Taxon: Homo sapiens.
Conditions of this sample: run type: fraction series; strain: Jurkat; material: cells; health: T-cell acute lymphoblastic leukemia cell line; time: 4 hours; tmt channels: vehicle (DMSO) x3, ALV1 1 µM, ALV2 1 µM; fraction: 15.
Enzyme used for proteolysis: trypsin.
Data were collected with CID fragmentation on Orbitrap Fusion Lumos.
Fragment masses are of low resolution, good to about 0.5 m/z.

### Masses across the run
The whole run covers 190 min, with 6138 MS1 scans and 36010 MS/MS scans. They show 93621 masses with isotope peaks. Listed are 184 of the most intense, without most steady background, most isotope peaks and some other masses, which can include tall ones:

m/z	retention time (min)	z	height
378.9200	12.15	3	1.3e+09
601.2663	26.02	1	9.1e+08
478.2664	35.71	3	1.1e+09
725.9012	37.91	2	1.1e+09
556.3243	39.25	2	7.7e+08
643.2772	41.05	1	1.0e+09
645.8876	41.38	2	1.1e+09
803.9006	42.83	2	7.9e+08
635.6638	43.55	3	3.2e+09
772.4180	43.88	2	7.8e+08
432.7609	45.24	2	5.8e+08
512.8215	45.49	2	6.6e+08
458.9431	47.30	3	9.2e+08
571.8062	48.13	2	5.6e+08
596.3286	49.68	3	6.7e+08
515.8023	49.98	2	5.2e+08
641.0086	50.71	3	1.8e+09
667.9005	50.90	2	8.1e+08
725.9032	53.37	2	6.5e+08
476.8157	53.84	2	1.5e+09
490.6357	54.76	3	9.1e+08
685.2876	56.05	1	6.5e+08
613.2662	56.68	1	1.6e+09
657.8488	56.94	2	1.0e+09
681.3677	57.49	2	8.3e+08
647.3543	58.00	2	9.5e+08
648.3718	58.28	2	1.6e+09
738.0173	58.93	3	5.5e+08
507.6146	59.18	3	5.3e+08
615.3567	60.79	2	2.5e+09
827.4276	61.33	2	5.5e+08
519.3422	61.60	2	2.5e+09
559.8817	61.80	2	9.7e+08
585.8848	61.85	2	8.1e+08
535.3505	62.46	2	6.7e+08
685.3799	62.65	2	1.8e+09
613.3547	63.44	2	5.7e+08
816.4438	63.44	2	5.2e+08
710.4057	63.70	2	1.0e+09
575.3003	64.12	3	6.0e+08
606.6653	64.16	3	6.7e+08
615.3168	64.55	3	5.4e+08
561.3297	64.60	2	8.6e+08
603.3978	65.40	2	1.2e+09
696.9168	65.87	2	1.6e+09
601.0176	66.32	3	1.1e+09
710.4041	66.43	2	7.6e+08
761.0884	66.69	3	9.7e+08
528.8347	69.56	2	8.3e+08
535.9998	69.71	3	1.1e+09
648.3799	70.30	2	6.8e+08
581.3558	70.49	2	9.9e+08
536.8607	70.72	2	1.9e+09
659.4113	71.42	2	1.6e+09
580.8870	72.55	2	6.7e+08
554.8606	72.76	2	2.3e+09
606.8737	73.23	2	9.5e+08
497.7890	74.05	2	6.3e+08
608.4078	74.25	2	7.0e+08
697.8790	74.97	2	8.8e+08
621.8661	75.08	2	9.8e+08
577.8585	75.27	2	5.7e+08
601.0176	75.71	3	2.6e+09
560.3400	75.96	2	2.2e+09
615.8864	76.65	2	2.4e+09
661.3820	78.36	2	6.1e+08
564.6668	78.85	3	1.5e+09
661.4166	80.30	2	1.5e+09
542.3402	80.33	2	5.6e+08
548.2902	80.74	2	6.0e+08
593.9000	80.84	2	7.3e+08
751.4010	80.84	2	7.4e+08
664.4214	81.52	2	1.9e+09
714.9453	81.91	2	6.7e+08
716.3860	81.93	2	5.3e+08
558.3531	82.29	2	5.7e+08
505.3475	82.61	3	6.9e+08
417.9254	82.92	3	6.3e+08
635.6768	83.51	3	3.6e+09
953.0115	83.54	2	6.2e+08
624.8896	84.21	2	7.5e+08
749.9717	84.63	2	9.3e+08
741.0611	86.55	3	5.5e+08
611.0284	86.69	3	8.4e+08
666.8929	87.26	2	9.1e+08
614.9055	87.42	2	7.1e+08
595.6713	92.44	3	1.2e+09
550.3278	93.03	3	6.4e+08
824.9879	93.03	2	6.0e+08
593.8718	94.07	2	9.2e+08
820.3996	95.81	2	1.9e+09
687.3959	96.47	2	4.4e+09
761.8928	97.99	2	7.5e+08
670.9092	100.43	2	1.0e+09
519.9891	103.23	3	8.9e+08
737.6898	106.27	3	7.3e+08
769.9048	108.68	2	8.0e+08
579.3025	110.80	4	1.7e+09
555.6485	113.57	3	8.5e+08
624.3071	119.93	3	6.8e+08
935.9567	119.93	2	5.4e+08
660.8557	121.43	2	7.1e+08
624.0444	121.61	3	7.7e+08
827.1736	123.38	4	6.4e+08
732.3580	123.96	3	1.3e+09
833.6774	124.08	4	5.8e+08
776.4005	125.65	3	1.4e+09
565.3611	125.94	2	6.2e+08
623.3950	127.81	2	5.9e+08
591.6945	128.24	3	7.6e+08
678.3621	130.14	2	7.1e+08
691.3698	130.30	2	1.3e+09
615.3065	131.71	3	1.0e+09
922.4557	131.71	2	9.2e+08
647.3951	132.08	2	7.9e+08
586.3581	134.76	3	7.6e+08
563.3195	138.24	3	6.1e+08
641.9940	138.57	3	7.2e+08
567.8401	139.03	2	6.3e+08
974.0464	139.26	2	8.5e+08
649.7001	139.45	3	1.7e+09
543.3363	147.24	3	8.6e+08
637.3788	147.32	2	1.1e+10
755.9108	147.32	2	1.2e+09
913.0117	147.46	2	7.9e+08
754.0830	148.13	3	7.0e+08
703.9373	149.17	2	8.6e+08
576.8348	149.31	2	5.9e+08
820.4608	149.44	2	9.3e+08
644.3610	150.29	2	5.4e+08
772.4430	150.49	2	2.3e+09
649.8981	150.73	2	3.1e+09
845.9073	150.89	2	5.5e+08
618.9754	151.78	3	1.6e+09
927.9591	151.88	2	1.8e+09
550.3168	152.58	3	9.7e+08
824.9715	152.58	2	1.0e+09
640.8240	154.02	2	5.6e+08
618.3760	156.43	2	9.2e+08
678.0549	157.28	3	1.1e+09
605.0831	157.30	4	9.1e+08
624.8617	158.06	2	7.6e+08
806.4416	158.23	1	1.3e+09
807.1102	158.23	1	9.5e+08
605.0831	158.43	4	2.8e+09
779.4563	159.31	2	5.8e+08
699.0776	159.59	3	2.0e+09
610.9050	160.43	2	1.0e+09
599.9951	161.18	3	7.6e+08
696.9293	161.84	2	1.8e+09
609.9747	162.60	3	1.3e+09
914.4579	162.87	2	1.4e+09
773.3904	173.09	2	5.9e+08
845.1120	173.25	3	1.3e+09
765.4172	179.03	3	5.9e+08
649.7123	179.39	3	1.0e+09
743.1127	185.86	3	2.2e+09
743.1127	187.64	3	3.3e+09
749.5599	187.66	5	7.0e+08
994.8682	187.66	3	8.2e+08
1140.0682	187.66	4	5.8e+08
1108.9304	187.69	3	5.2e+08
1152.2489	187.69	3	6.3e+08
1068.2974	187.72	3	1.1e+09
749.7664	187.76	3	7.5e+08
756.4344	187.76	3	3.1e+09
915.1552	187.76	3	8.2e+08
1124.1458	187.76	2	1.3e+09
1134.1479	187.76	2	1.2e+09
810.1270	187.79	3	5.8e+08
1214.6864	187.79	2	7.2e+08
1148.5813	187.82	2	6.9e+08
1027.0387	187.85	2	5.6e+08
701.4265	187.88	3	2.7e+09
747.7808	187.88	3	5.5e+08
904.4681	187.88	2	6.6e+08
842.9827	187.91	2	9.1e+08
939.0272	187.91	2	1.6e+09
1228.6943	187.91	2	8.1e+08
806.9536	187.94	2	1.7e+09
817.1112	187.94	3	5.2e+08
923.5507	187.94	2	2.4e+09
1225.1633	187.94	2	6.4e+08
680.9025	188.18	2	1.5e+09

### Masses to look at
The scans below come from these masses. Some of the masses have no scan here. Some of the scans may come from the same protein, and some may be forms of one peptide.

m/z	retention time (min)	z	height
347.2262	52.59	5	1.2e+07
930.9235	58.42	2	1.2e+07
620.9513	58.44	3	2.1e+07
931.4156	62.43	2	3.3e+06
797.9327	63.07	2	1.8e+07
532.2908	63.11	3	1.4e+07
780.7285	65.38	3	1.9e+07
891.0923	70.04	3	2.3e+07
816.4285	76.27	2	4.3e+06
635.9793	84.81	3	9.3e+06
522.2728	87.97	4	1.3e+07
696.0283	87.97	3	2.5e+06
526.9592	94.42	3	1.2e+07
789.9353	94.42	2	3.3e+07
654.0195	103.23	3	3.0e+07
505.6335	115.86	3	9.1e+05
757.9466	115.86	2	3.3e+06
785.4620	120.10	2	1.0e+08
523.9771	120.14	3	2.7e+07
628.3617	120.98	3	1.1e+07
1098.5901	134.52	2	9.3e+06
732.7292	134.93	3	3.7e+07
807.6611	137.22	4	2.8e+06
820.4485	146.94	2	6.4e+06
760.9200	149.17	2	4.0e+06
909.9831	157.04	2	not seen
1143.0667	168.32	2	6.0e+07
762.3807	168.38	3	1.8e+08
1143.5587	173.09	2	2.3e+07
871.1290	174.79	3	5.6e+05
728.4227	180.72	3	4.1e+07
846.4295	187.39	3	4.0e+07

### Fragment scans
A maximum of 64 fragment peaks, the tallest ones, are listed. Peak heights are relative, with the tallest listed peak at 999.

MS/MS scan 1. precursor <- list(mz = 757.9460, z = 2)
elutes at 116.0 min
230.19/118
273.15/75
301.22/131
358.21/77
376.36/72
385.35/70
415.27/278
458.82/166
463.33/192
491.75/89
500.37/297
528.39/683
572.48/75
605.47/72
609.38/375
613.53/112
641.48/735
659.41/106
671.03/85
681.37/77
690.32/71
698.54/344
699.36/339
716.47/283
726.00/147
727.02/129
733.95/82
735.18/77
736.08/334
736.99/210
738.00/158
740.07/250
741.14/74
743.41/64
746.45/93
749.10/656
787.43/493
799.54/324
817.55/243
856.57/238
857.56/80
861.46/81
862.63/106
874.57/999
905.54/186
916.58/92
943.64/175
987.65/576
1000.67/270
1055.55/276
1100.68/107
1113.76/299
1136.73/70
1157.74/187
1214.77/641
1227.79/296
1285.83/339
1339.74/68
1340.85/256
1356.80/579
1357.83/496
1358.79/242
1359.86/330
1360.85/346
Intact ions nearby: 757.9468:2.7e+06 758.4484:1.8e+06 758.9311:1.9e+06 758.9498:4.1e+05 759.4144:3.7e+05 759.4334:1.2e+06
Peak labels: 572.48 is y5 | 659.41 is y6 | 716.47 is y7 | 817.55 is y8 | 874.57 is y9 | 987.65 is y10 | 1100.68 is y11 | 1157.74 is y12 | 1214.77 is y13 | 301.22 is b1 | 358.21 is b2 | 415.27 is b3 | 528.39 is b4 | 641.48 is b5 | 698.54 is b6 | 799.54 is b7 | 856.57 is b8 | 943.64 is b9 | 1000.67 is b10 | 1113.76 is b11 | 1227.79 is b12 | 1340.85 is b13 | 385.35 is y3-NH3 | 273.15 is a1 | 500.37 is a4 | 613.53 is a5 | 749.10 is precursor-H2O 2+
Proposed peptide: [+229.1629]-AGGLLGTGSGLNLR
Chance of being right: 0.99
Protein: Decreased expression in renal and prostate cancer protein (DERPC, P0CG12)

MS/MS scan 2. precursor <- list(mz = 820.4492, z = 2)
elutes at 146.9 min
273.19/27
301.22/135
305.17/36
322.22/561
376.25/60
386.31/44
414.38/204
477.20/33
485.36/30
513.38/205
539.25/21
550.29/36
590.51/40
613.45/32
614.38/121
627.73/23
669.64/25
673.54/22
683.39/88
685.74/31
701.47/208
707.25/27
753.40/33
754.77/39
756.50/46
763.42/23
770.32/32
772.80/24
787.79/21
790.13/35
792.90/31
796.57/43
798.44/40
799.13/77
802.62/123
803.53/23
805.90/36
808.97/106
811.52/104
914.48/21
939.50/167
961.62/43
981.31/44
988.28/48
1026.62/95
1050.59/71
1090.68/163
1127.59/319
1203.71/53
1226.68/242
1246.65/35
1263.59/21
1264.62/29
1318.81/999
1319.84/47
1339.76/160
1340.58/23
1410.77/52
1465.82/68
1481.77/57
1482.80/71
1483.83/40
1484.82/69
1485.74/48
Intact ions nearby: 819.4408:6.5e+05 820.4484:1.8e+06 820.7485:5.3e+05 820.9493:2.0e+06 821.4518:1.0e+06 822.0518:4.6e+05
Peak labels: 322.22 is y2 | 550.29 is y4 | 939.50 is y7 | 1026.62 is y8 | 1127.59 is y9 | 1226.68 is y10 | 1339.76 is y11 | 301.22 is b1 | 414.38 is b2 | 513.38 is b3 | 614.38 is b4 | 701.47 is b5 | 798.44 is b6 | 961.62 is b7 | 1090.68 is b8 | 1203.71 is b9 | 1318.81 is b10 | 1465.82 is b11 | 305.17 is y2-NH3 | 683.39 is b5-H2O | 273.19 is a1 | 386.31 is a2 | 485.36 is a3 | 673.54 is a5 | 811.52 is precursor-H2O 2+ | 1319.84 is b10 iso1 | 1340.58 is y11 iso1
Proposed peptide: [+229.1629]-ALVTSPYELDFR
Chance of being right: 0.99
Protein: Protein diaphanous homolog 2 (DIAPH2, O60879)

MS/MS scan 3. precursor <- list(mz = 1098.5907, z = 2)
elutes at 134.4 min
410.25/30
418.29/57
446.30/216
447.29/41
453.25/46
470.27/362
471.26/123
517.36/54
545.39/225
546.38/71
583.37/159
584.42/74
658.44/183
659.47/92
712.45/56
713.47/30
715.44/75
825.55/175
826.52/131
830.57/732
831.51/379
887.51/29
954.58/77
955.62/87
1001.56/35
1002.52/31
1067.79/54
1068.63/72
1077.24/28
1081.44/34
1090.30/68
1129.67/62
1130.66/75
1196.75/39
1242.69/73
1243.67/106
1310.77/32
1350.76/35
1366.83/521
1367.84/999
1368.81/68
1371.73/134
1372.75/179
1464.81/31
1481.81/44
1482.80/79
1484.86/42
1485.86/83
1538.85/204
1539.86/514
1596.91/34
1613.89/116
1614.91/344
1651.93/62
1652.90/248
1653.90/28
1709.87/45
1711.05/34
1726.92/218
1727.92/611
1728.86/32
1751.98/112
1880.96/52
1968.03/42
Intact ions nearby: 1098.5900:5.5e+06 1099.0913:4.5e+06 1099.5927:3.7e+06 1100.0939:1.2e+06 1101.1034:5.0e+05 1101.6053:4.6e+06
Peak labels: 470.27 is y4 | 583.37 is y5 | 712.45 is y6 | 825.55 is y7 | 954.58 is y8 | 1067.79 is y9 | 1366.83 is y12 | 1481.81 is y13 | 1538.85 is y14 | 1651.93 is y15 | 446.30 is b2 | 545.39 is b3 | 658.44 is b4 | 715.44 is b5 | 830.57 is b6 | 887.51 is b7 | 1001.56 is b8 | 1129.67 is b9 | 1242.69 is b10 | 1371.73 is b11 | 1484.86 is b12 | 1613.89 is b13 | 1726.92 is b14 | 453.25 is y4-NH3 | 1464.81 is y13-NH3 | 1596.91 is b13-NH3 | 1709.87 is b14-NH3 | 418.29 is a2 | 517.36 is a3 | 447.29 is b2 iso1 | 471.26 is y4 iso1 | 546.38 is b3 iso1 | 584.42 is y5 iso1 | 659.47 is b4 iso1 | 713.47 is y6 iso1 | 831.51 is b6 iso1 | 1711.05 is b14-NH3 iso1
Proposed peptide: [+229.1629]-SEVIGDGNQIEIEIPPTR
Chance of being right: 0.99
Protein: Phenylalanine--tRNA ligase beta subunit (FARSB, Q9NSD9)

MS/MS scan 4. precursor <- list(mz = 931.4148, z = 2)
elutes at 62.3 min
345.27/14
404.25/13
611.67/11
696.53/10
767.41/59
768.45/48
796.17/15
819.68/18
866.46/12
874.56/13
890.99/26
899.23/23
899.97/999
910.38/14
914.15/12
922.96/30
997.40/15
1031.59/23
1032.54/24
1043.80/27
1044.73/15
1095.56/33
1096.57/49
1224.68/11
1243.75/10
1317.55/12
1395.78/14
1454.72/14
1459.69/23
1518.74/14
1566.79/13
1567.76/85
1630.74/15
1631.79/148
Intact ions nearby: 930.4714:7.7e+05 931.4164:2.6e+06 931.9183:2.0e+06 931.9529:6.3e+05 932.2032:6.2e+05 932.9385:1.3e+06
Peak labels: 404.25 is y4 | 767.41 is y7 | 345.27 is b1 | 866.46 is b5 | 1095.56 is b8 | 1630.74 is b13
Proposed peptide: [+229.1629]-DFM[+15.9949]VQGGDFSEGN[+0.9840]GR
Chance of being right: 0.70
Close rivals: anything else [0.30]
Protein: Peptidyl-prolyl cis-trans isomerase G (PPIG, Q13427), if the peptide is right

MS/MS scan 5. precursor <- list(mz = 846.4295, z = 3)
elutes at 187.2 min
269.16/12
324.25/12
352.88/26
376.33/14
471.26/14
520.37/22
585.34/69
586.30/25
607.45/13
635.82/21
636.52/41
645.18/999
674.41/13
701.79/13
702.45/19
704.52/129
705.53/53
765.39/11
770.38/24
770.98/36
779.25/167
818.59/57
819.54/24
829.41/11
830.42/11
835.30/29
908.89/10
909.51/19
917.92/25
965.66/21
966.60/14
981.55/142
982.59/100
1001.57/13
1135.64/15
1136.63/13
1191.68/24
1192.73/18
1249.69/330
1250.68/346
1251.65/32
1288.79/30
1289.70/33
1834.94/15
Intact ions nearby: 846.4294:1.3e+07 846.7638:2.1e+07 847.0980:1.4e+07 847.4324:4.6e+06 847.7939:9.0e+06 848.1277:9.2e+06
Peak labels: 376.33 is y1 | 520.37 is y3 | 607.45 is y4 | 704.52 is y5 | 352.88 is y5 2+ | 818.59 is y6 | 965.66 is y7 | 1191.68 is y9 | 1288.79 is y10 | 645.18 is y10 2+ | 779.25 is y13 2+ | 981.55 is b7 | 1135.64 is b9 | 1249.69 is b10 | 917.92 is b15 2+ | 705.53 is y5 iso1 | 819.54 is y6 iso1 | 966.60 is y7 iso1 | 982.59 is b7 iso1 | 1136.63 is b9 iso1 | 1192.73 is y9 iso1
Proposed peptide: [+229.1629]-LGDFFGDPGNPPEFNPSGSK[+229.1629]
Chance of being right: 0.99
Protein: General transcription factor IIH subunit 3 (GTF2H3, Q13889)

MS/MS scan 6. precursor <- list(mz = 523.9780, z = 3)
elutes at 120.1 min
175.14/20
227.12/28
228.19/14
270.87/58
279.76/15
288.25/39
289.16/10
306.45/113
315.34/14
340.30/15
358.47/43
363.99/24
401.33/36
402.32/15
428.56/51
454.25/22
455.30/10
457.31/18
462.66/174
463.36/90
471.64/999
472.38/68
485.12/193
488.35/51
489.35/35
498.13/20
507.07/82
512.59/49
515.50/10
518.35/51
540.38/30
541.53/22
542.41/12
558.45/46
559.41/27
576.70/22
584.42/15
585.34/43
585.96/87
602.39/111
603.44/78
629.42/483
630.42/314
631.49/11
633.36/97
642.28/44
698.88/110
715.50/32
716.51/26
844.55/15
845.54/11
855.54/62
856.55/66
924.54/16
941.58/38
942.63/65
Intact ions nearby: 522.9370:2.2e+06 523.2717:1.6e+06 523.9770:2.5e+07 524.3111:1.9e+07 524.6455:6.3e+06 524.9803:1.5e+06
Peak labels: 175.14 is y1 | 288.25 is y2 | 401.33 is y3 | 488.35 is y4 | 602.39 is y5 | 715.50 is y6 | 844.55 is y7 | 941.58 is y8 | 471.64 is y8 2+ | 507.07 is y9 2+ | 457.31 is b2 | 558.45 is b3 | 629.42 is b4 | 855.54 is b6 | 485.12 is b7 2+ | 698.88 is b11 2+ | 540.38 is b3-H2O | 462.66 is y8-H2O 2+ or y8-NH3 2+
Proposed peptide: [+229.1629]-QVTAPELNSIIR
Chance of being right: 0.99
Protein: TLE family member 5 (TLE5, Q08117)

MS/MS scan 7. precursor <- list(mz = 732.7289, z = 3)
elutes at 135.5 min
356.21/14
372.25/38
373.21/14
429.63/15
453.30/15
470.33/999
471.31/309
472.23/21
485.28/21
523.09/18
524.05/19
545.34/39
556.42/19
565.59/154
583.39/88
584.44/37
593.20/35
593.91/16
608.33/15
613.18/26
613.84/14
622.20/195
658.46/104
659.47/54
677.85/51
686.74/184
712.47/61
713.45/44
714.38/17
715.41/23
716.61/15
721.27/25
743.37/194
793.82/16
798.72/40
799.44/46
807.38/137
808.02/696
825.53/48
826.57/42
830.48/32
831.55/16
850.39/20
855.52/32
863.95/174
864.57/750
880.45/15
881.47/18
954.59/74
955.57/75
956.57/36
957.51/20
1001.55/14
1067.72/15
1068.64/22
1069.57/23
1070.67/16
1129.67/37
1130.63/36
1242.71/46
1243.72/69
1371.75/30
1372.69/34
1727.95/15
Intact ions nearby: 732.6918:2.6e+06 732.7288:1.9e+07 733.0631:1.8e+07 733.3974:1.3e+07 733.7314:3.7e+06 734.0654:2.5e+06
Same neutral mass as scan 3, at another charge. Recurring here: scan 3's b10, b11, y4, y5, y6, y7, y8 and y9.
Peak labels: 470.33 is y4 | 583.39 is y5 | 712.47 is y6 | 825.53 is y7 | 954.59 is y8 | 1067.72 is y9 | 545.34 is b3 | 658.46 is b4 | 715.41 is b5 | 830.48 is b6 | 1001.55 is b8 | 1129.67 is b9 | 565.59 is b9 2+ | 1242.71 is b10 | 622.20 is b10 2+ | 1371.75 is b11 | 686.74 is b11 2+ | 743.37 is b12 2+ | 807.38 is b13 2+ | 863.95 is b14 2+ | 471.31 is y4 iso1 | 584.44 is y5 iso1 | 659.47 is b4 iso1 | 831.55 is b6 iso1
Proposed peptide: [+229.1629]-SEVIGDGNQIEIEIPPTR
Chance of being right: 0.99
Protein: Phenylalanine--tRNA ligase beta subunit (FARSB, Q9NSD9)

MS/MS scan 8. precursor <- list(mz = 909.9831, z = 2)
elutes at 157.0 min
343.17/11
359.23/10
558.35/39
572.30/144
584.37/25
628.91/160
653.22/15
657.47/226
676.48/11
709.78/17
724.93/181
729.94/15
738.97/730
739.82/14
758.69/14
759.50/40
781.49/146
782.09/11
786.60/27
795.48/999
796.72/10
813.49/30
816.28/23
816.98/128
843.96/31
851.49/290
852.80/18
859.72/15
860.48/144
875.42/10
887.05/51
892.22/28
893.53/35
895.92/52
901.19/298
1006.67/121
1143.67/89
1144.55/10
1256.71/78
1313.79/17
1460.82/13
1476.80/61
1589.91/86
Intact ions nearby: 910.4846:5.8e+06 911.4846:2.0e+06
Peak labels: 676.48 is y6 | 813.49 is y7 | 359.23 is b1 | 558.35 is b3 | 893.53 is b6 | 1006.67 is b7 | 1143.67 is b8 | 1256.71 is b9 | 628.91 is b9 2+ | 1313.79 is b10 | 657.47 is b10 2+ | 1476.80 is b11 | 738.97 is b11 2+ | 1589.91 is b12 | 795.48 is b12 2+ | 843.96 is b13 2+ | 786.60 is b12-H2O 2+ | 901.19 is precursor-H2O 2+ | 1144.55 is b8 iso1
Proposed peptide: [+229.1629]-EAQTSFLHLGYLPN
Chance of being right: 0.99
Protein: ATP-dependent RNA helicase DDX1 (DDX1, Q92499)

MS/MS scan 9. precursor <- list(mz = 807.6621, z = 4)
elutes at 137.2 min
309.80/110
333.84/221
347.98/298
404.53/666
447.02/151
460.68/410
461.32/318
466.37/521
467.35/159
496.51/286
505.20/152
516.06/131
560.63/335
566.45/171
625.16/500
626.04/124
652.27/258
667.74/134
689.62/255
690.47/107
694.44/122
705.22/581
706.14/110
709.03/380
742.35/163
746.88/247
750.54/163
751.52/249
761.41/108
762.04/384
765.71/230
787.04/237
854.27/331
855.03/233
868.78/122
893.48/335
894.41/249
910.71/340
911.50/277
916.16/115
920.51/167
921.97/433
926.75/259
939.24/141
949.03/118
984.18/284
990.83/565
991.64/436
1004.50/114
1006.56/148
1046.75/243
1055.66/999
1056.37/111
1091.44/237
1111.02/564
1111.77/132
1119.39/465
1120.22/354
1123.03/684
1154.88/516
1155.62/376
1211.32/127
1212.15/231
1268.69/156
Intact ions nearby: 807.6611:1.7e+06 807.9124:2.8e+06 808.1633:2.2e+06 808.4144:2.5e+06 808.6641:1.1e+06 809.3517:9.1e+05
Peak labels: 750.54 is y6 | 705.22 is y13 2+ | 761.41 is y14 2+ | 868.78 is y16 2+ | 990.83 is y18 2+ | 1119.39 is y20 2+ | 1154.88 is y21 2+ | 1211.32 is y22 2+ | 466.37 is b2 | 694.44 is b4 | 347.98 is b4 2+ | 404.53 is b5 2+ | 920.51 is b6 | 460.68 is b6 2+ | 496.51 is b7 2+ | 560.63 is b8 2+ | 625.16 is b9 2+ | 689.62 is b10 2+ | 854.27 is b13 2+ | 910.71 is b14 2+ | 939.24 is b15 2+ | 1004.50 is y9-H2O | 467.35 is b2 iso1
Proposed peptide: [+229.1629]-VHPMILAQEEDDVLGEEAQGSPHDIIR
Chance of being right: 0.99
Protein: Methyltransferase-like protein 22 (METTL22, Q9BUU2)

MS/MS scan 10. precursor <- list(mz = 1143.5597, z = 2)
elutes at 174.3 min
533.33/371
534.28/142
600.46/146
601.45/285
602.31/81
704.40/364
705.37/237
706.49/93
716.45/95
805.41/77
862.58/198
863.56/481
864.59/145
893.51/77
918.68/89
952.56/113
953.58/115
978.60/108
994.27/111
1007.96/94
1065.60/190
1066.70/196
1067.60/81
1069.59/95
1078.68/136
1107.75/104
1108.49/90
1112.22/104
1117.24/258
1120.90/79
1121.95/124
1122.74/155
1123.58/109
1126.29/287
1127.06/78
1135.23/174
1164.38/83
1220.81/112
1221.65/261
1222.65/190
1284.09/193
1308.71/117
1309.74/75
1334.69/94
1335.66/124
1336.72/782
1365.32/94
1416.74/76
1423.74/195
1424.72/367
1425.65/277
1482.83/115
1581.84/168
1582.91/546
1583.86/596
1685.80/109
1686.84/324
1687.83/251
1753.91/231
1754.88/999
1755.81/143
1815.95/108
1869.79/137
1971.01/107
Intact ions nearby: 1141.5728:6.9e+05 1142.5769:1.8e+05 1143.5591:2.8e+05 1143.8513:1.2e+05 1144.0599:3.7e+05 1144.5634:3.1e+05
Peak labels: 601.45 is y5 | 716.45 is y6 | 863.56 is y7 | 978.60 is y8 | 1221.65 is y11 | 1334.69 is y12 | 1582.91 is y14 | 1754.88 is y16 | 704.40 is b5 | 805.41 is b6 | 952.56 is b7 | 1065.60 is b8 | 1122.74 is b9 | 1308.71 is b11 | 1423.74 is b12 | 1685.80 is b14 | 1971.01 is a17 | 602.31 is y5 iso1 | 864.59 is y7 iso1 | 1123.58 is b9 iso1 | 1222.65 is y11 iso1 | 1309.74 is b11 iso1 | 1583.86 is y14 iso1 | 1755.81 is y16 iso1
Proposed peptide: [+229.1629]-STNGDTFLGGEDFDQ[+0.9840]ALLR
Chance of being right: 0.90
Protein: Stress-70 protein, mitochondrial (HSPA9, P38646)

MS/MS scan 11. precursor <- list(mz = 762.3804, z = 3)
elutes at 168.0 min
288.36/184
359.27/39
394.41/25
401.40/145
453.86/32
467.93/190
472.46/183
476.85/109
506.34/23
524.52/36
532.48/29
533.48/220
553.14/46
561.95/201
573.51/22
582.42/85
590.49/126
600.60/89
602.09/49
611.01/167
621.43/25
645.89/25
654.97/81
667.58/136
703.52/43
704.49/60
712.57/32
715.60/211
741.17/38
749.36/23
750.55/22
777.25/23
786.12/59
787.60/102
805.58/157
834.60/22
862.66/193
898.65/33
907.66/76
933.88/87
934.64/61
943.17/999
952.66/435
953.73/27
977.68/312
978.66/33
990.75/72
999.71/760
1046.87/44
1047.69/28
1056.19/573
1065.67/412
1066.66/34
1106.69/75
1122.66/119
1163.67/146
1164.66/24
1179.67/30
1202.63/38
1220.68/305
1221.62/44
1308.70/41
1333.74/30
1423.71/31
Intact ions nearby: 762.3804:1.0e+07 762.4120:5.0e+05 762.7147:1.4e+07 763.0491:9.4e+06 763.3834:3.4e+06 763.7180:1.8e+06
Relative to scan 10, this peptide measures about 0.99 Da lighter. Recurring here: scan 10's b5, b6, b7, b8, b9, b11 and b12.
Peak labels: 288.36 is y2 | 401.40 is y3 | 472.46 is y4 | 600.60 is y5 | 715.60 is y6 | 862.66 is y7 | 977.68 is y8 | 1106.69 is y9 | 1163.67 is y10 | 582.42 is y10 2+ | 1220.68 is y11 | 611.01 is y11 2+ | 1333.74 is y12 | 667.58 is y12 2+ | 741.17 is y13 2+ | 532.48 is b3 | 704.49 is b5 | 805.58 is b6 | 952.66 is b7 | 476.85 is b7 2+ | 1065.67 is b8 | 533.48 is b8 2+ | 1122.66 is b9 | 561.95 is b9 2+ | 1179.67 is b10 | 590.49 is b10 2+ | 1308.70 is b11 | 654.97 is b11 2+ | 1423.71 is b12 | 712.57 is b12 2+ | 786.12 is b13 2+ | 907.66 is b15 2+ | 943.17 is b16 2+ | 999.71 is b17 2+ | 1056.19 is b18 2+ | 573.51 is y10-H2O 2+ | 787.60 is b6-H2O | 703.52 is b12-H2O 2+ | 834.60 is b14-H2O 2+ | 898.65 is b15-H2O 2+ | 990.75 is b17-H2O 2+ | 953.73 is b7 iso1 | 978.66 is y8 iso1 | 1066.66 is b8 iso1 | 1164.66 is y10 iso1 | 1221.62 is y11 iso1
Proposed peptide: [+229.1629]-STNGDTFLGGEDFDQALLR
Chance of being right: 0.99
Protein: Stress-70 protein, mitochondrial (HSPA9, P38646)

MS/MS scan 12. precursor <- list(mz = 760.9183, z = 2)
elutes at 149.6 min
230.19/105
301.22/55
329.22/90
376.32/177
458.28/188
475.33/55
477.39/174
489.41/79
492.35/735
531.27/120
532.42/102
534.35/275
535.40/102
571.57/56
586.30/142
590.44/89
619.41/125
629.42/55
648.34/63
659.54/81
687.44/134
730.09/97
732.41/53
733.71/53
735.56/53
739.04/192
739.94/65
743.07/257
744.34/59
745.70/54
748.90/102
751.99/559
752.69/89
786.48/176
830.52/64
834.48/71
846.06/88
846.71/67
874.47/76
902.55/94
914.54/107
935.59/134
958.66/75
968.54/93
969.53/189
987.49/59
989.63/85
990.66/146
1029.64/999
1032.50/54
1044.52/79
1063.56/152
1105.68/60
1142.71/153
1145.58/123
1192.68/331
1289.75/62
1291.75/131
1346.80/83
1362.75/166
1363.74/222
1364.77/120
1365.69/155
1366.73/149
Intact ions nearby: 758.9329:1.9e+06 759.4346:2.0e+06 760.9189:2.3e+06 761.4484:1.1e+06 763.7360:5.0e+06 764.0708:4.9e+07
Peak labels: 492.35 is y4 | 735.56 is y6 | 834.48 is y7 | 935.59 is y8 | 1063.56 is y9 | 1192.68 is y10 | 329.22 is b1 | 458.28 is b2 | 586.30 is b3 | 687.44 is b4 | 786.48 is b5 | 914.54 is b6 | 1029.64 is b7 | 1142.71 is b8 | 1289.75 is b9 | 1346.80 is b10 | 475.33 is y4-NH3 | 590.44 is y5-NH3 | 301.22 is a1 | 751.99 is precursor-H2O 2+
Proposed peptide: [+229.1629]-VQ[+0.9840]QTVQDLFGR
Chance of being right: 0.99
Protein: Stress-70 protein, mitochondrial (HSPA9, P38646)

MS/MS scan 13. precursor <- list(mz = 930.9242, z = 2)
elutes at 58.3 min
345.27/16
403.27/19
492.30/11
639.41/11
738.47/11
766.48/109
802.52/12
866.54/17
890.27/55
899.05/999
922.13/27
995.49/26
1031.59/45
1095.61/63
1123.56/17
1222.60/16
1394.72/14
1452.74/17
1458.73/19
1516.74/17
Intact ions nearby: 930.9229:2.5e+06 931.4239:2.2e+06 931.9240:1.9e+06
Peak labels: 403.27 is y4 | 766.48 is y7 | 995.49 is y10 | 345.27 is b1 | 492.30 is b2 | 639.41 is b3 | 738.47 is b4 | 866.54 is b5 | 1095.61 is b8 | 1458.73 is b11 | 922.13 is precursor-H2O 2+
Proposed peptide: [+229.1629]-DFM[+15.9949]VQGGDFSEGNGR
Chance of being right: 0.99
Protein: Peptidyl-prolyl cis-trans isomerase G (PPIG, Q13427)

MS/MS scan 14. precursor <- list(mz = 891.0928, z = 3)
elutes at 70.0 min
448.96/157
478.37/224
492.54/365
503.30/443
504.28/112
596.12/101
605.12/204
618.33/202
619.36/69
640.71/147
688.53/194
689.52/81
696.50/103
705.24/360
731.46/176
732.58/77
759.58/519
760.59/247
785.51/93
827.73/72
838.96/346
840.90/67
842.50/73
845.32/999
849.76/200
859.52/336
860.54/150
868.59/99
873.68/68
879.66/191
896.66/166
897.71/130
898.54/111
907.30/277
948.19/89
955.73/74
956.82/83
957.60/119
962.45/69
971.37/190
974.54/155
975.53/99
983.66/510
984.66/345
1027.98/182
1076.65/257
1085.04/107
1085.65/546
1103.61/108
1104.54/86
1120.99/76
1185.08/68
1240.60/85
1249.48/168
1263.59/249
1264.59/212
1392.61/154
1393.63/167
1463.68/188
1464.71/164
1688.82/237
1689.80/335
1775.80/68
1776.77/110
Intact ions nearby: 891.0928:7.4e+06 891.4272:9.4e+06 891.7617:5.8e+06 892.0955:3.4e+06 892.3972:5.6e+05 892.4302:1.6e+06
Peak labels: 503.30 is y4 | 618.33 is y5 | 731.46 is y6 | 859.52 is y7 | 974.54 is y8 | 1103.61 is y9 | 1263.59 is y10 | 1392.61 is y11 | 1463.68 is y12 | 1688.82 is y14 | 845.32 is y14 2+ | 1775.80 is y15 | 956.82 is y16 2+ | 478.37 is b2 | 688.53 is b4 | 759.58 is b5 | 896.66 is b6 | 448.96 is b6 2+ | 983.66 is b7 | 492.54 is b7 2+ | 605.12 is b9 2+ | 640.71 is b10 2+ | 705.24 is b11 2+ | 849.76 is b13 2+ | 907.30 is b14 2+ | 971.37 is b15 2+ | 1027.98 is b16 2+ | 1085.04 is b17 2+ | 1120.99 is b18 2+ | 1249.48 is b20 2+ | 842.50 is y7-NH3 | 948.19 is y16-H2O 2+ | 868.59 is a6 | 955.73 is a7 | 504.28 is y4 iso1 | 619.36 is y5 iso1 | 689.52 is b4 iso1 | 760.59 is b5 iso1 | 860.54 is y7 iso1 | 975.53 is y8 iso1 | 984.66 is b7 iso1 | 1104.54 is y9 iso1 | 1264.59 is y10 iso1 | 1393.63 is y11 iso1 | 1464.71 is y12 iso1
Proposed peptide: [+229.1629]-TFPLAHSPQAEC[+57.0215]EDQLDAQER
Chance of being right: 0.99
Protein: KAT8 regulatory NSL complex subunit 1 (KANSL1, Q7Z3B3)

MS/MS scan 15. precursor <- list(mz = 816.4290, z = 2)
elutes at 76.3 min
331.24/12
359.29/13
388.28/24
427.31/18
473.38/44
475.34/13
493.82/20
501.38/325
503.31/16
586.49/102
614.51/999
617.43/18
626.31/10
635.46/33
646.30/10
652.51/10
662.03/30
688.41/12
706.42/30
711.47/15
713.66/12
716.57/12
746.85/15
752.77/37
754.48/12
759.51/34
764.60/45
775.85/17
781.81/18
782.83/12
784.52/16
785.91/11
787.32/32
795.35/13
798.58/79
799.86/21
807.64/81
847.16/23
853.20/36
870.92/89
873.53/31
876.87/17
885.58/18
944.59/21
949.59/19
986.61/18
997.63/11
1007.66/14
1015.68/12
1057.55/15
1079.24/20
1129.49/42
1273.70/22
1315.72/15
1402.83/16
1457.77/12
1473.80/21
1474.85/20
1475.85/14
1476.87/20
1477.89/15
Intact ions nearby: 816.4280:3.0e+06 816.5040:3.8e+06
Peak labels: 944.59 is y9 | 986.61 is b8 | 1273.70 is b11 | 807.64 is precursor-H2O 2+
Proposed peptide: [+229.1629]-SGENAANIASELAR
Chance of being right: 0.90
Protein: Adhesion G protein-coupled receptor L1 (ADGRL1, O94910)

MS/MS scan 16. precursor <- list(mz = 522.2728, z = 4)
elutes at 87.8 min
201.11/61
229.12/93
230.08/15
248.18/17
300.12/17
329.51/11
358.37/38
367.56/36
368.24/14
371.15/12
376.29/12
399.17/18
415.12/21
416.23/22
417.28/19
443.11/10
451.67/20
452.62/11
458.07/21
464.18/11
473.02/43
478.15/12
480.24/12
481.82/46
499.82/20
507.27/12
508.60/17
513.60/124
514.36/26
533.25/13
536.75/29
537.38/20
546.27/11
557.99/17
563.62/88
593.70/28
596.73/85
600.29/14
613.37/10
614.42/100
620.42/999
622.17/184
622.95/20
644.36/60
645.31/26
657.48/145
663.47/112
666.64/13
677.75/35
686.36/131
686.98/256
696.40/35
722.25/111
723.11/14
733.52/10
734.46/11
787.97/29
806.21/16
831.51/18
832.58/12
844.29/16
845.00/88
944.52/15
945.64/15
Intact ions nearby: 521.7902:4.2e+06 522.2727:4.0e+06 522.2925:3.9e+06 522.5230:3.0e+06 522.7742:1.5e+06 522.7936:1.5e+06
Peak labels: 536.75 is y7 2+ | 593.70 is y8 2+ | 622.17 is y9 2+ | 415.12 is y9 3+ | 686.36 is y10 2+ | 458.07 is y10 3+ | 722.25 is y11 2+ | 481.82 is y11 3+ | 563.62 is y13 3+ | 596.73 is y14 3+ | 620.42 is y15 3+ | 663.47 is y16 3+ | 229.12 is b2 | 644.36 is b6 | 201.11 is a2 | 614.42 is y15-H2O 3+ or y15-NH3 3+ | 645.31 is b6 iso1
Proposed peptide: VEAVNMAEGIIHDTETK[+229.1629]
Chance of being right: 0.99
Protein: Stress-70 protein, mitochondrial (HSPA9, P38646)

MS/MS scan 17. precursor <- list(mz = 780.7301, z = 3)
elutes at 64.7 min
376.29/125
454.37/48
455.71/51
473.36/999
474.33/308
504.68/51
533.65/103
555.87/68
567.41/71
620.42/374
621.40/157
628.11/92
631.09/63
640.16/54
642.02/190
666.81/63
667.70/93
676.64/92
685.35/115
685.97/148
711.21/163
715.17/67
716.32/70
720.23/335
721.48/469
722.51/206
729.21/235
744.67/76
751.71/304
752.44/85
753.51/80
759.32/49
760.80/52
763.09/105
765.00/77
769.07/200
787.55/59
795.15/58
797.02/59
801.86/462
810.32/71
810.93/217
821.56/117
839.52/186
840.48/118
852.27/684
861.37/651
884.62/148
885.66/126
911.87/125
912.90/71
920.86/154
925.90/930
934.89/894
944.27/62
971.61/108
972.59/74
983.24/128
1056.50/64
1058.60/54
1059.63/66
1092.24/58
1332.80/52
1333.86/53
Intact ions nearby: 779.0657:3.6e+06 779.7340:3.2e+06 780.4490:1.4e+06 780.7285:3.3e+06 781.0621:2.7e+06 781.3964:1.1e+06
Peak labels: 376.29 is y1 | 473.36 is y2 | 620.42 is y3 | 721.48 is y4 | 884.62 is y5 | 971.61 is y6 | 1058.60 is y7 | 751.71 is y11 2+ | 795.15 is y12 2+ | 944.27 is y15 2+ | 454.37 is b2 | 567.41 is b3 | 752.44 is b5 | 839.52 is b6 | 533.65 is b8 2+ | 642.02 is b10 2+ | 685.35 is b11 2+ | 729.21 is b12 2+ | 810.32 is b13 2+ | 861.37 is b14 2+ | 934.89 is b15 2+ | 983.24 is b16 2+ | 821.56 is b6-H2O | 801.86 is b13-H2O 2+ or b13-NH3 2+ | 474.33 is y2 iso1 | 621.40 is y3 iso1 | 722.51 is y4 iso1 | 840.48 is b6 iso1 | 972.59 is y6 iso1
Proposed peptide: [+229.1629]-SHLGQSPEGC[+57.0215]SSYTFPK[+229.1629]
Chance of being right: 0.99
Protein: Enoyl-CoA delta isomerase 2 (ECI2, O75521)

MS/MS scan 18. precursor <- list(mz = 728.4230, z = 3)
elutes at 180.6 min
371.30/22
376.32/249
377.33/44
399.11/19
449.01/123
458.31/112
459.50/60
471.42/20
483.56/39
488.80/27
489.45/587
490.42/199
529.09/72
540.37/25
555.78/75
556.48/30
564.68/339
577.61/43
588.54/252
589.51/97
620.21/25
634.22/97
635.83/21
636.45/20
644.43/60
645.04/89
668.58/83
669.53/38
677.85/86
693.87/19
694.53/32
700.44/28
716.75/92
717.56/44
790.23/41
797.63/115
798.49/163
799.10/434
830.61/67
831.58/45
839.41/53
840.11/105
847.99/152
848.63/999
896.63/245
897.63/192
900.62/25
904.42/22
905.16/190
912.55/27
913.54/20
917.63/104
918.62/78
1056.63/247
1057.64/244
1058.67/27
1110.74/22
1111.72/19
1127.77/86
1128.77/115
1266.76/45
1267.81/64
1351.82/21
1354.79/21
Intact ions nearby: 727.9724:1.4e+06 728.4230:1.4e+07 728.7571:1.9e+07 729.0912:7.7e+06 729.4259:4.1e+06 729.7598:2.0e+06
Peak labels: 376.32 is y1 | 489.45 is y2 | 588.54 is y3 | 716.75 is y4 | 830.61 is y5 | 917.63 is y6 | 1127.77 is y8 | 564.68 is y8 2+ | 644.43 is y9 2+ | 458.31 is b2 | 797.63 is b5 | 896.63 is b6 | 449.01 is b6 2+ | 1056.63 is b7 | 529.09 is b7 2+ | 577.61 is b8 2+ | 1266.76 is b9 | 634.22 is b9 2+ | 677.85 is b10 2+ | 798.49 is b12 2+ | 847.99 is b13 2+ | 471.42 is y2-H2O | 900.62 is y6-NH3 | 1110.74 is y8-NH3 | 668.58 is b4 or b10-H2O 2+ | 377.33 is y1 iso1 | 490.42 is y2 iso1 | 589.51 is y3 iso1 | 717.56 is y4 iso1 | 831.58 is y5 iso1 | 918.62 is y6 iso1 | 1111.72 is y8-NH3 iso1
Proposed peptide: [+229.1629]-DIPIEVC[+57.0215]PISNQVLK[+229.1629]
Chance of being right: 0.99
Protein: Adenosine deaminase 2 (ADA2, Q9NZK5)

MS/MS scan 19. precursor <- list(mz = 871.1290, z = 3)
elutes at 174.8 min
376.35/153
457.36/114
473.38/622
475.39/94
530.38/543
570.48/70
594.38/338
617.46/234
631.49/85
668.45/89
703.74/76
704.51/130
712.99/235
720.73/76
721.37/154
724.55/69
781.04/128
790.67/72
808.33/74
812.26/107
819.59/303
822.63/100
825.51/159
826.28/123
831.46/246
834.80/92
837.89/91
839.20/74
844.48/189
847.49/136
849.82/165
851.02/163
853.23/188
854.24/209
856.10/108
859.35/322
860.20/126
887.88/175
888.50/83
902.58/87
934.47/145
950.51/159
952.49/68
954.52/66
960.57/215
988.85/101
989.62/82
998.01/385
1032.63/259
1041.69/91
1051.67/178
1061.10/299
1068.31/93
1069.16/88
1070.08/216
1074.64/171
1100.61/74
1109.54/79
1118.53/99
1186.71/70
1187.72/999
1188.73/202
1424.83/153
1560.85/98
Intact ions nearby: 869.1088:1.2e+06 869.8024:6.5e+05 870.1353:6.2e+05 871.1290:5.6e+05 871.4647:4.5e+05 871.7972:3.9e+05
Peak labels: 376.35 is y1 | 473.38 is y2 | 530.38 is y3 | 617.46 is y4 | 704.51 is y5 | 819.59 is y6 | 950.51 is y7 | 1051.67 is y8 | 1424.83 is y11 | 712.99 is y11 2+ | 631.49 is b4 | 847.49 is b6 | 960.57 is b7 | 1074.64 is b8 | 1187.72 is b9 | 594.38 is b9 2+ | 724.55 is b11 2+ | 1560.85 is b12 | 781.04 is b12 2+ | 831.46 is b13 2+ | 954.52 is b15 2+ | 998.01 is b16 2+ | 1041.69 is b17 2+ | 1070.08 is b18 2+ | 1118.53 is b19 2+ | 822.63 is b13-H2O 2+ | 1032.63 is b17-H2O 2+ | 1061.10 is b18-H2O 2+ | 1109.54 is b19-H2O 2+ | 475.39 is a3 | 1188.73 is b9 iso1
Proposed peptide: [+229.1629]-SSVQTDINLPYLTMDSSGPK[+229.1629]
Chance of being right: 0.99
Protein: Stress-70 protein, mitochondrial (HSPA9, P38646)

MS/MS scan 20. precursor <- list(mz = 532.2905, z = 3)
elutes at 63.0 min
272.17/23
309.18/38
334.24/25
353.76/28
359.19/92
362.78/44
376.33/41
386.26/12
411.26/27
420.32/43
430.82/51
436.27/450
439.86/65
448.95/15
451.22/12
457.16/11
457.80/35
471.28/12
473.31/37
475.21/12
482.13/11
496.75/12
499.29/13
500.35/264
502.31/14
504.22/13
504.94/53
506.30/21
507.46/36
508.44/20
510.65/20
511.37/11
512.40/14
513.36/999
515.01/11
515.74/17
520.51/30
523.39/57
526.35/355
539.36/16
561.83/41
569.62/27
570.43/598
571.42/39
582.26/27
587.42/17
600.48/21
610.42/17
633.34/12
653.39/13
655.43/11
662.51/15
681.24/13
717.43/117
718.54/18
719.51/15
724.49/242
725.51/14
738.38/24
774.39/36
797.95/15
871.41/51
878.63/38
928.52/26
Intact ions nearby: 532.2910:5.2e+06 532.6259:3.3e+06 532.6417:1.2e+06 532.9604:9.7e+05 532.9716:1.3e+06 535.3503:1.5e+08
Peak labels: 272.17 is y2 | 473.31 is y4 | 717.43 is y6 | 359.19 is y6 2+ | 774.39 is y7 | 871.41 is y8 | 436.27 is y8 2+ | 928.52 is y9 | 513.36 is y10 2+ | 570.43 is b4 | 724.49 is b6 | 411.26 is b7 2+ | 878.63 is b8 | 439.86 is b8 2+ | 430.82 is b8-H2O 2+ | 526.35 is precursor-H2O 3+ | 571.42 is b4 iso1 | 718.54 is y6 iso1 | 725.51 is b6 iso1
Proposed peptide: [+229.1629]-LGGLPGPGPM[+15.9949]SNPR
Chance of being right: 0.99
Protein: Decreased expression in renal and prostate cancer protein (DERPC, P0CG12)

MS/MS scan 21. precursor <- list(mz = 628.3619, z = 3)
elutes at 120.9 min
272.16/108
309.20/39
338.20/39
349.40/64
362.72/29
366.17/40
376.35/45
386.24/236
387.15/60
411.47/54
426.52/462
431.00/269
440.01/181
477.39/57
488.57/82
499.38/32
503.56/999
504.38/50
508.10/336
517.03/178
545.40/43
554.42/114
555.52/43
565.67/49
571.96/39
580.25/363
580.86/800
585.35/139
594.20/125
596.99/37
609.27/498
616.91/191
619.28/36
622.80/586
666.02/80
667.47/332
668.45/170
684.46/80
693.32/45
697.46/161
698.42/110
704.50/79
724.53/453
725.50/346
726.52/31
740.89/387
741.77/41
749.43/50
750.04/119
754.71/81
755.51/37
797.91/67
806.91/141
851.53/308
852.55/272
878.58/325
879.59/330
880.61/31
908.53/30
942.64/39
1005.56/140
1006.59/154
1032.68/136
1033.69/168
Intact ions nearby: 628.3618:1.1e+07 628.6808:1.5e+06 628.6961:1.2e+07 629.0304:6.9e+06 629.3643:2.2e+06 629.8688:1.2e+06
Peak labels: 272.16 is y2 | 386.24 is y3 | 499.38 is y4 | 697.46 is y6 | 349.40 is y6 2+ | 851.53 is y8 | 426.52 is y8 2+ | 908.53 is y9 | 1005.56 is y10 | 503.56 is y10 2+ | 580.25 is y12 2+ | 609.27 is y13 2+ | 554.42 is b4 | 667.47 is b5 | 724.53 is b6 | 878.58 is b8 | 440.01 is b8 2+ | 488.57 is b9 2+ | 1032.68 is b10 | 517.03 is b10 2+ | 594.20 is b12 2+ | 749.43 is b15 2+ | 806.91 is b16 2+ | 508.10 is b10-H2O 2+ | 622.80 is precursor-H2O 3+ | 387.15 is y3 iso1 | 555.52 is b4 iso1 | 668.45 is b5 iso1
Proposed peptide: [+229.1629]-PGGLLGPGPGPGPTLNPR
Chance of being right: 0.99
Protein: Decreased expression in renal and prostate cancer protein (DERPC, P0CG12)

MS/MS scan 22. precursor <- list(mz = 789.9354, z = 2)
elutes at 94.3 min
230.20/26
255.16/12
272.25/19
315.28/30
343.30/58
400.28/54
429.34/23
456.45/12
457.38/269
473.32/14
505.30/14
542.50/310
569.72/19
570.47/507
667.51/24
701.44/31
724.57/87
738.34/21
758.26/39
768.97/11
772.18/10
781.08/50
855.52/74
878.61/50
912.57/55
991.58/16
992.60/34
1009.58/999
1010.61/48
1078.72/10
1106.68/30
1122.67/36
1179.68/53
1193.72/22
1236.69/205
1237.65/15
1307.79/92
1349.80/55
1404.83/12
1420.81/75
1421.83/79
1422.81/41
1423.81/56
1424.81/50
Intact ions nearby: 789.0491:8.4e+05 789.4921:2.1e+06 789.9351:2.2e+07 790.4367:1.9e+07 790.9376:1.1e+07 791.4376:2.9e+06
Against scan 20, this peptide measures about 15.99 Da lighter. The peaks in common include that scan's b4, b6, b8, y2 and y4. Shifted by that mass: that scan's y6 to 701.44, y8 to 855.52, y9 to 912.57.
Peak labels: 272.25 is y2 | 473.32 is y4 | 701.44 is y6 | 855.52 is y8 | 912.57 is y9 | 1009.58 is y10 | 1122.67 is y11 | 1179.68 is y12 | 1236.69 is y13 | 343.30 is b1 | 400.28 is b2 | 457.38 is b3 | 570.47 is b4 | 667.51 is b5 | 724.57 is b6 | 878.61 is b8 | 1106.68 is b10 | 1193.72 is b11 | 1307.79 is b12 | 1404.83 is b13 | 991.58 is y10-H2O | 992.60 is y10-NH3 | 315.28 is a1 | 429.34 is a3 | 542.50 is a4 | 781.08 is precursor-H2O 2+ | 1010.61 is y10 iso1 | 1237.65 is y13 iso1
Proposed peptide: [+229.1629]-LGGLPGPGPMSNPR
Chance of being right: 0.99
Protein: Decreased expression in renal and prostate cancer protein (DERPC, P0CG12)

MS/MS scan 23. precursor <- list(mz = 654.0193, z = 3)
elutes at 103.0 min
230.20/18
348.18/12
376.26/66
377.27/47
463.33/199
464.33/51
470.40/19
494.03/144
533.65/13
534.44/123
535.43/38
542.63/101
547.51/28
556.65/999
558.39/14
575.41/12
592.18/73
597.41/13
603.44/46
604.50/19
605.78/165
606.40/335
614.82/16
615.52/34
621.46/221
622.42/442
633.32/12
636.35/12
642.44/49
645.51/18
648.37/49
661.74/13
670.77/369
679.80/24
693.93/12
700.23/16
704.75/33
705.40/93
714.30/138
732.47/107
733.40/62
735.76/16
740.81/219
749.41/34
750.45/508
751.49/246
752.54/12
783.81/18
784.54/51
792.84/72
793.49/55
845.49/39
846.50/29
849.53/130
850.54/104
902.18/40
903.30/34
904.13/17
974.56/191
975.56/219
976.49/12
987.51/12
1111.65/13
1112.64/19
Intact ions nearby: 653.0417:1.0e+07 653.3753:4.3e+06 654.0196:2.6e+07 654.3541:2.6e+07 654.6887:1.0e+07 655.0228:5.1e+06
Peak labels: 376.26 is y1 | 463.33 is y2 | 534.44 is y3 | 621.46 is y4 | 750.45 is y5 | 849.53 is y6 | 494.03 is y7 2+ | 732.47 is b4 | 845.49 is b5 | 974.56 is b6 | 1111.65 is b7 | 556.65 is b7 2+ | 670.77 is b9 2+ | 749.41 is b11 2+ | 547.51 is b7-H2O 2+ | 605.78 is b8 2+ or y9-H2O 2+ | 714.30 is b10 2+ or b4-H2O | 648.37 is precursor-H2O 3+ | 464.33 is y2 iso1 | 535.43 is y3 iso1 | 751.49 is y5 iso1
Proposed peptide: [+229.1629]-FPEELEHVESASK[+229.1629]
Chance of being right: 0.99
Protein: Protein diaphanous homolog 2 (DIAPH2, O60879)

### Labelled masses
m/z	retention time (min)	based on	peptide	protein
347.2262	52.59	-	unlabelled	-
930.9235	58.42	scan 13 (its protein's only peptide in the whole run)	[+229.1629]-DFM[+15.9949]VQGGDFSEGNGR	PPIG (rests on one peptide)
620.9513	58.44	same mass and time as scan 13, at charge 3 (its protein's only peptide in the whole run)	[+229.1629]-DFM[+15.9949]VQGGDFSEGNGR	PPIG (rests on one peptide)
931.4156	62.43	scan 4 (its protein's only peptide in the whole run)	[+229.1629]-DFM[+15.9949]VQGGDFSEGN[+0.9840]GR (uncertain)	PPIG, if the peptide is right (rests on one peptide)
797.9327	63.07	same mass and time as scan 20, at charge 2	[+229.1629]-LGGLPGPGPM[+15.9949]SNPR	DERPC
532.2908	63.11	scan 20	[+229.1629]-LGGLPGPGPM[+15.9949]SNPR	DERPC
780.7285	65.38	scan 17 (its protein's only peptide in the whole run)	[+229.1629]-SHLGQSPEGC[+57.0215]SSYTFPK[+229.1629]	ECI2 (rests on one peptide)
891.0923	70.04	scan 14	[+229.1629]-TFPLAHSPQAEC[+57.0215]EDQLDAQER	KANSL1
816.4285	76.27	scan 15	[+229.1629]-SGENAANIASELAR	ADGRL1
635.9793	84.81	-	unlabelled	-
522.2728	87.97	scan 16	VEAVNMAEGIIHDTETK[+229.1629]	HSPA9
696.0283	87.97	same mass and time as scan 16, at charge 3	VEAVNMAEGIIHDTETK[+229.1629]	HSPA9
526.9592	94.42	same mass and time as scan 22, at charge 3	[+229.1629]-LGGLPGPGPMSNPR	DERPC
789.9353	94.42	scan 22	[+229.1629]-LGGLPGPGPMSNPR	DERPC
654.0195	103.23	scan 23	[+229.1629]-FPEELEHVESASK[+229.1629]	DIAPH2
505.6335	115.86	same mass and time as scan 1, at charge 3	[+229.1629]-AGGLLGTGSGLNLR	DERPC
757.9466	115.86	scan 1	[+229.1629]-AGGLLGTGSGLNLR	DERPC
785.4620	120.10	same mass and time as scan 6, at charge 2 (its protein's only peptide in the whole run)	[+229.1629]-QVTAPELNSIIR	TLE5 (rests on one peptide)
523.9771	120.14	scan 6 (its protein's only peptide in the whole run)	[+229.1629]-QVTAPELNSIIR	TLE5 (rests on one peptide)
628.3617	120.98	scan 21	[+229.1629]-PGGLLGPGPGPGPTLNPR	DERPC
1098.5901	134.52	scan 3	[+229.1629]-SEVIGDGNQIEIEIPPTR	FARSB
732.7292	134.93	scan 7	[+229.1629]-SEVIGDGNQIEIEIPPTR	FARSB
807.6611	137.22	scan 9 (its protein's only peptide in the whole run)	[+229.1629]-VHPMILAQEEDDVLGEEAQGSPHDIIR	METTL22 (rests on one peptide)
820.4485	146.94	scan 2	[+229.1629]-ALVTSPYELDFR	DIAPH2
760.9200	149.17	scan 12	[+229.1629]-VQ[+0.9840]QTVQDLFGR	HSPA9
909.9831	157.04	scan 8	[+229.1629]-EAQTSFLHLGYLPN	DDX1
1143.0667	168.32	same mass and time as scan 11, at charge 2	[+229.1629]-STNGDTFLGGEDFDQALLR	HSPA9
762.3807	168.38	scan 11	[+229.1629]-STNGDTFLGGEDFDQALLR	HSPA9
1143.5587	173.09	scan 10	[+229.1629]-STNGDTFLGGEDFDQ[+0.9840]ALLR	HSPA9
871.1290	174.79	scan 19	[+229.1629]-SSVQTDINLPYLTMDSSGPK[+229.1629]	HSPA9
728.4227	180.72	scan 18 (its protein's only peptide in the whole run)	[+229.1629]-DIPIEVC[+57.0215]PISNQVLK[+229.1629]	ADA2 (rests on one peptide)
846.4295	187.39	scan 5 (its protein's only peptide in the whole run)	[+229.1629]-LGDFFGDPGNPPEFNPSGSK[+229.1629]	GTF2H3 (rests on one peptide)

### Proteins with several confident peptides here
- Scans 1, 20, 21 and 22: 3 peptides of Decreased expression in renal and prostate cancer protein (DERPC, P0CG12). These scans cover residues 115-132, 147-160 and 253-266 of its 524 residues.
- Scans 2 and 23: 2 peptides of Protein diaphanous homolog 2 (DIAPH2, O60879). These scans cover residues 335-346 and 894-906 of its 1101 residues.
- Scans 10, 11, 12, 16 and 19: 4 peptides of Stress-70 protein, mitochondrial (HSPA9, P38646). These scans cover residues 266-284, 321-340, 395-405 and 579-595 of its 679 residues.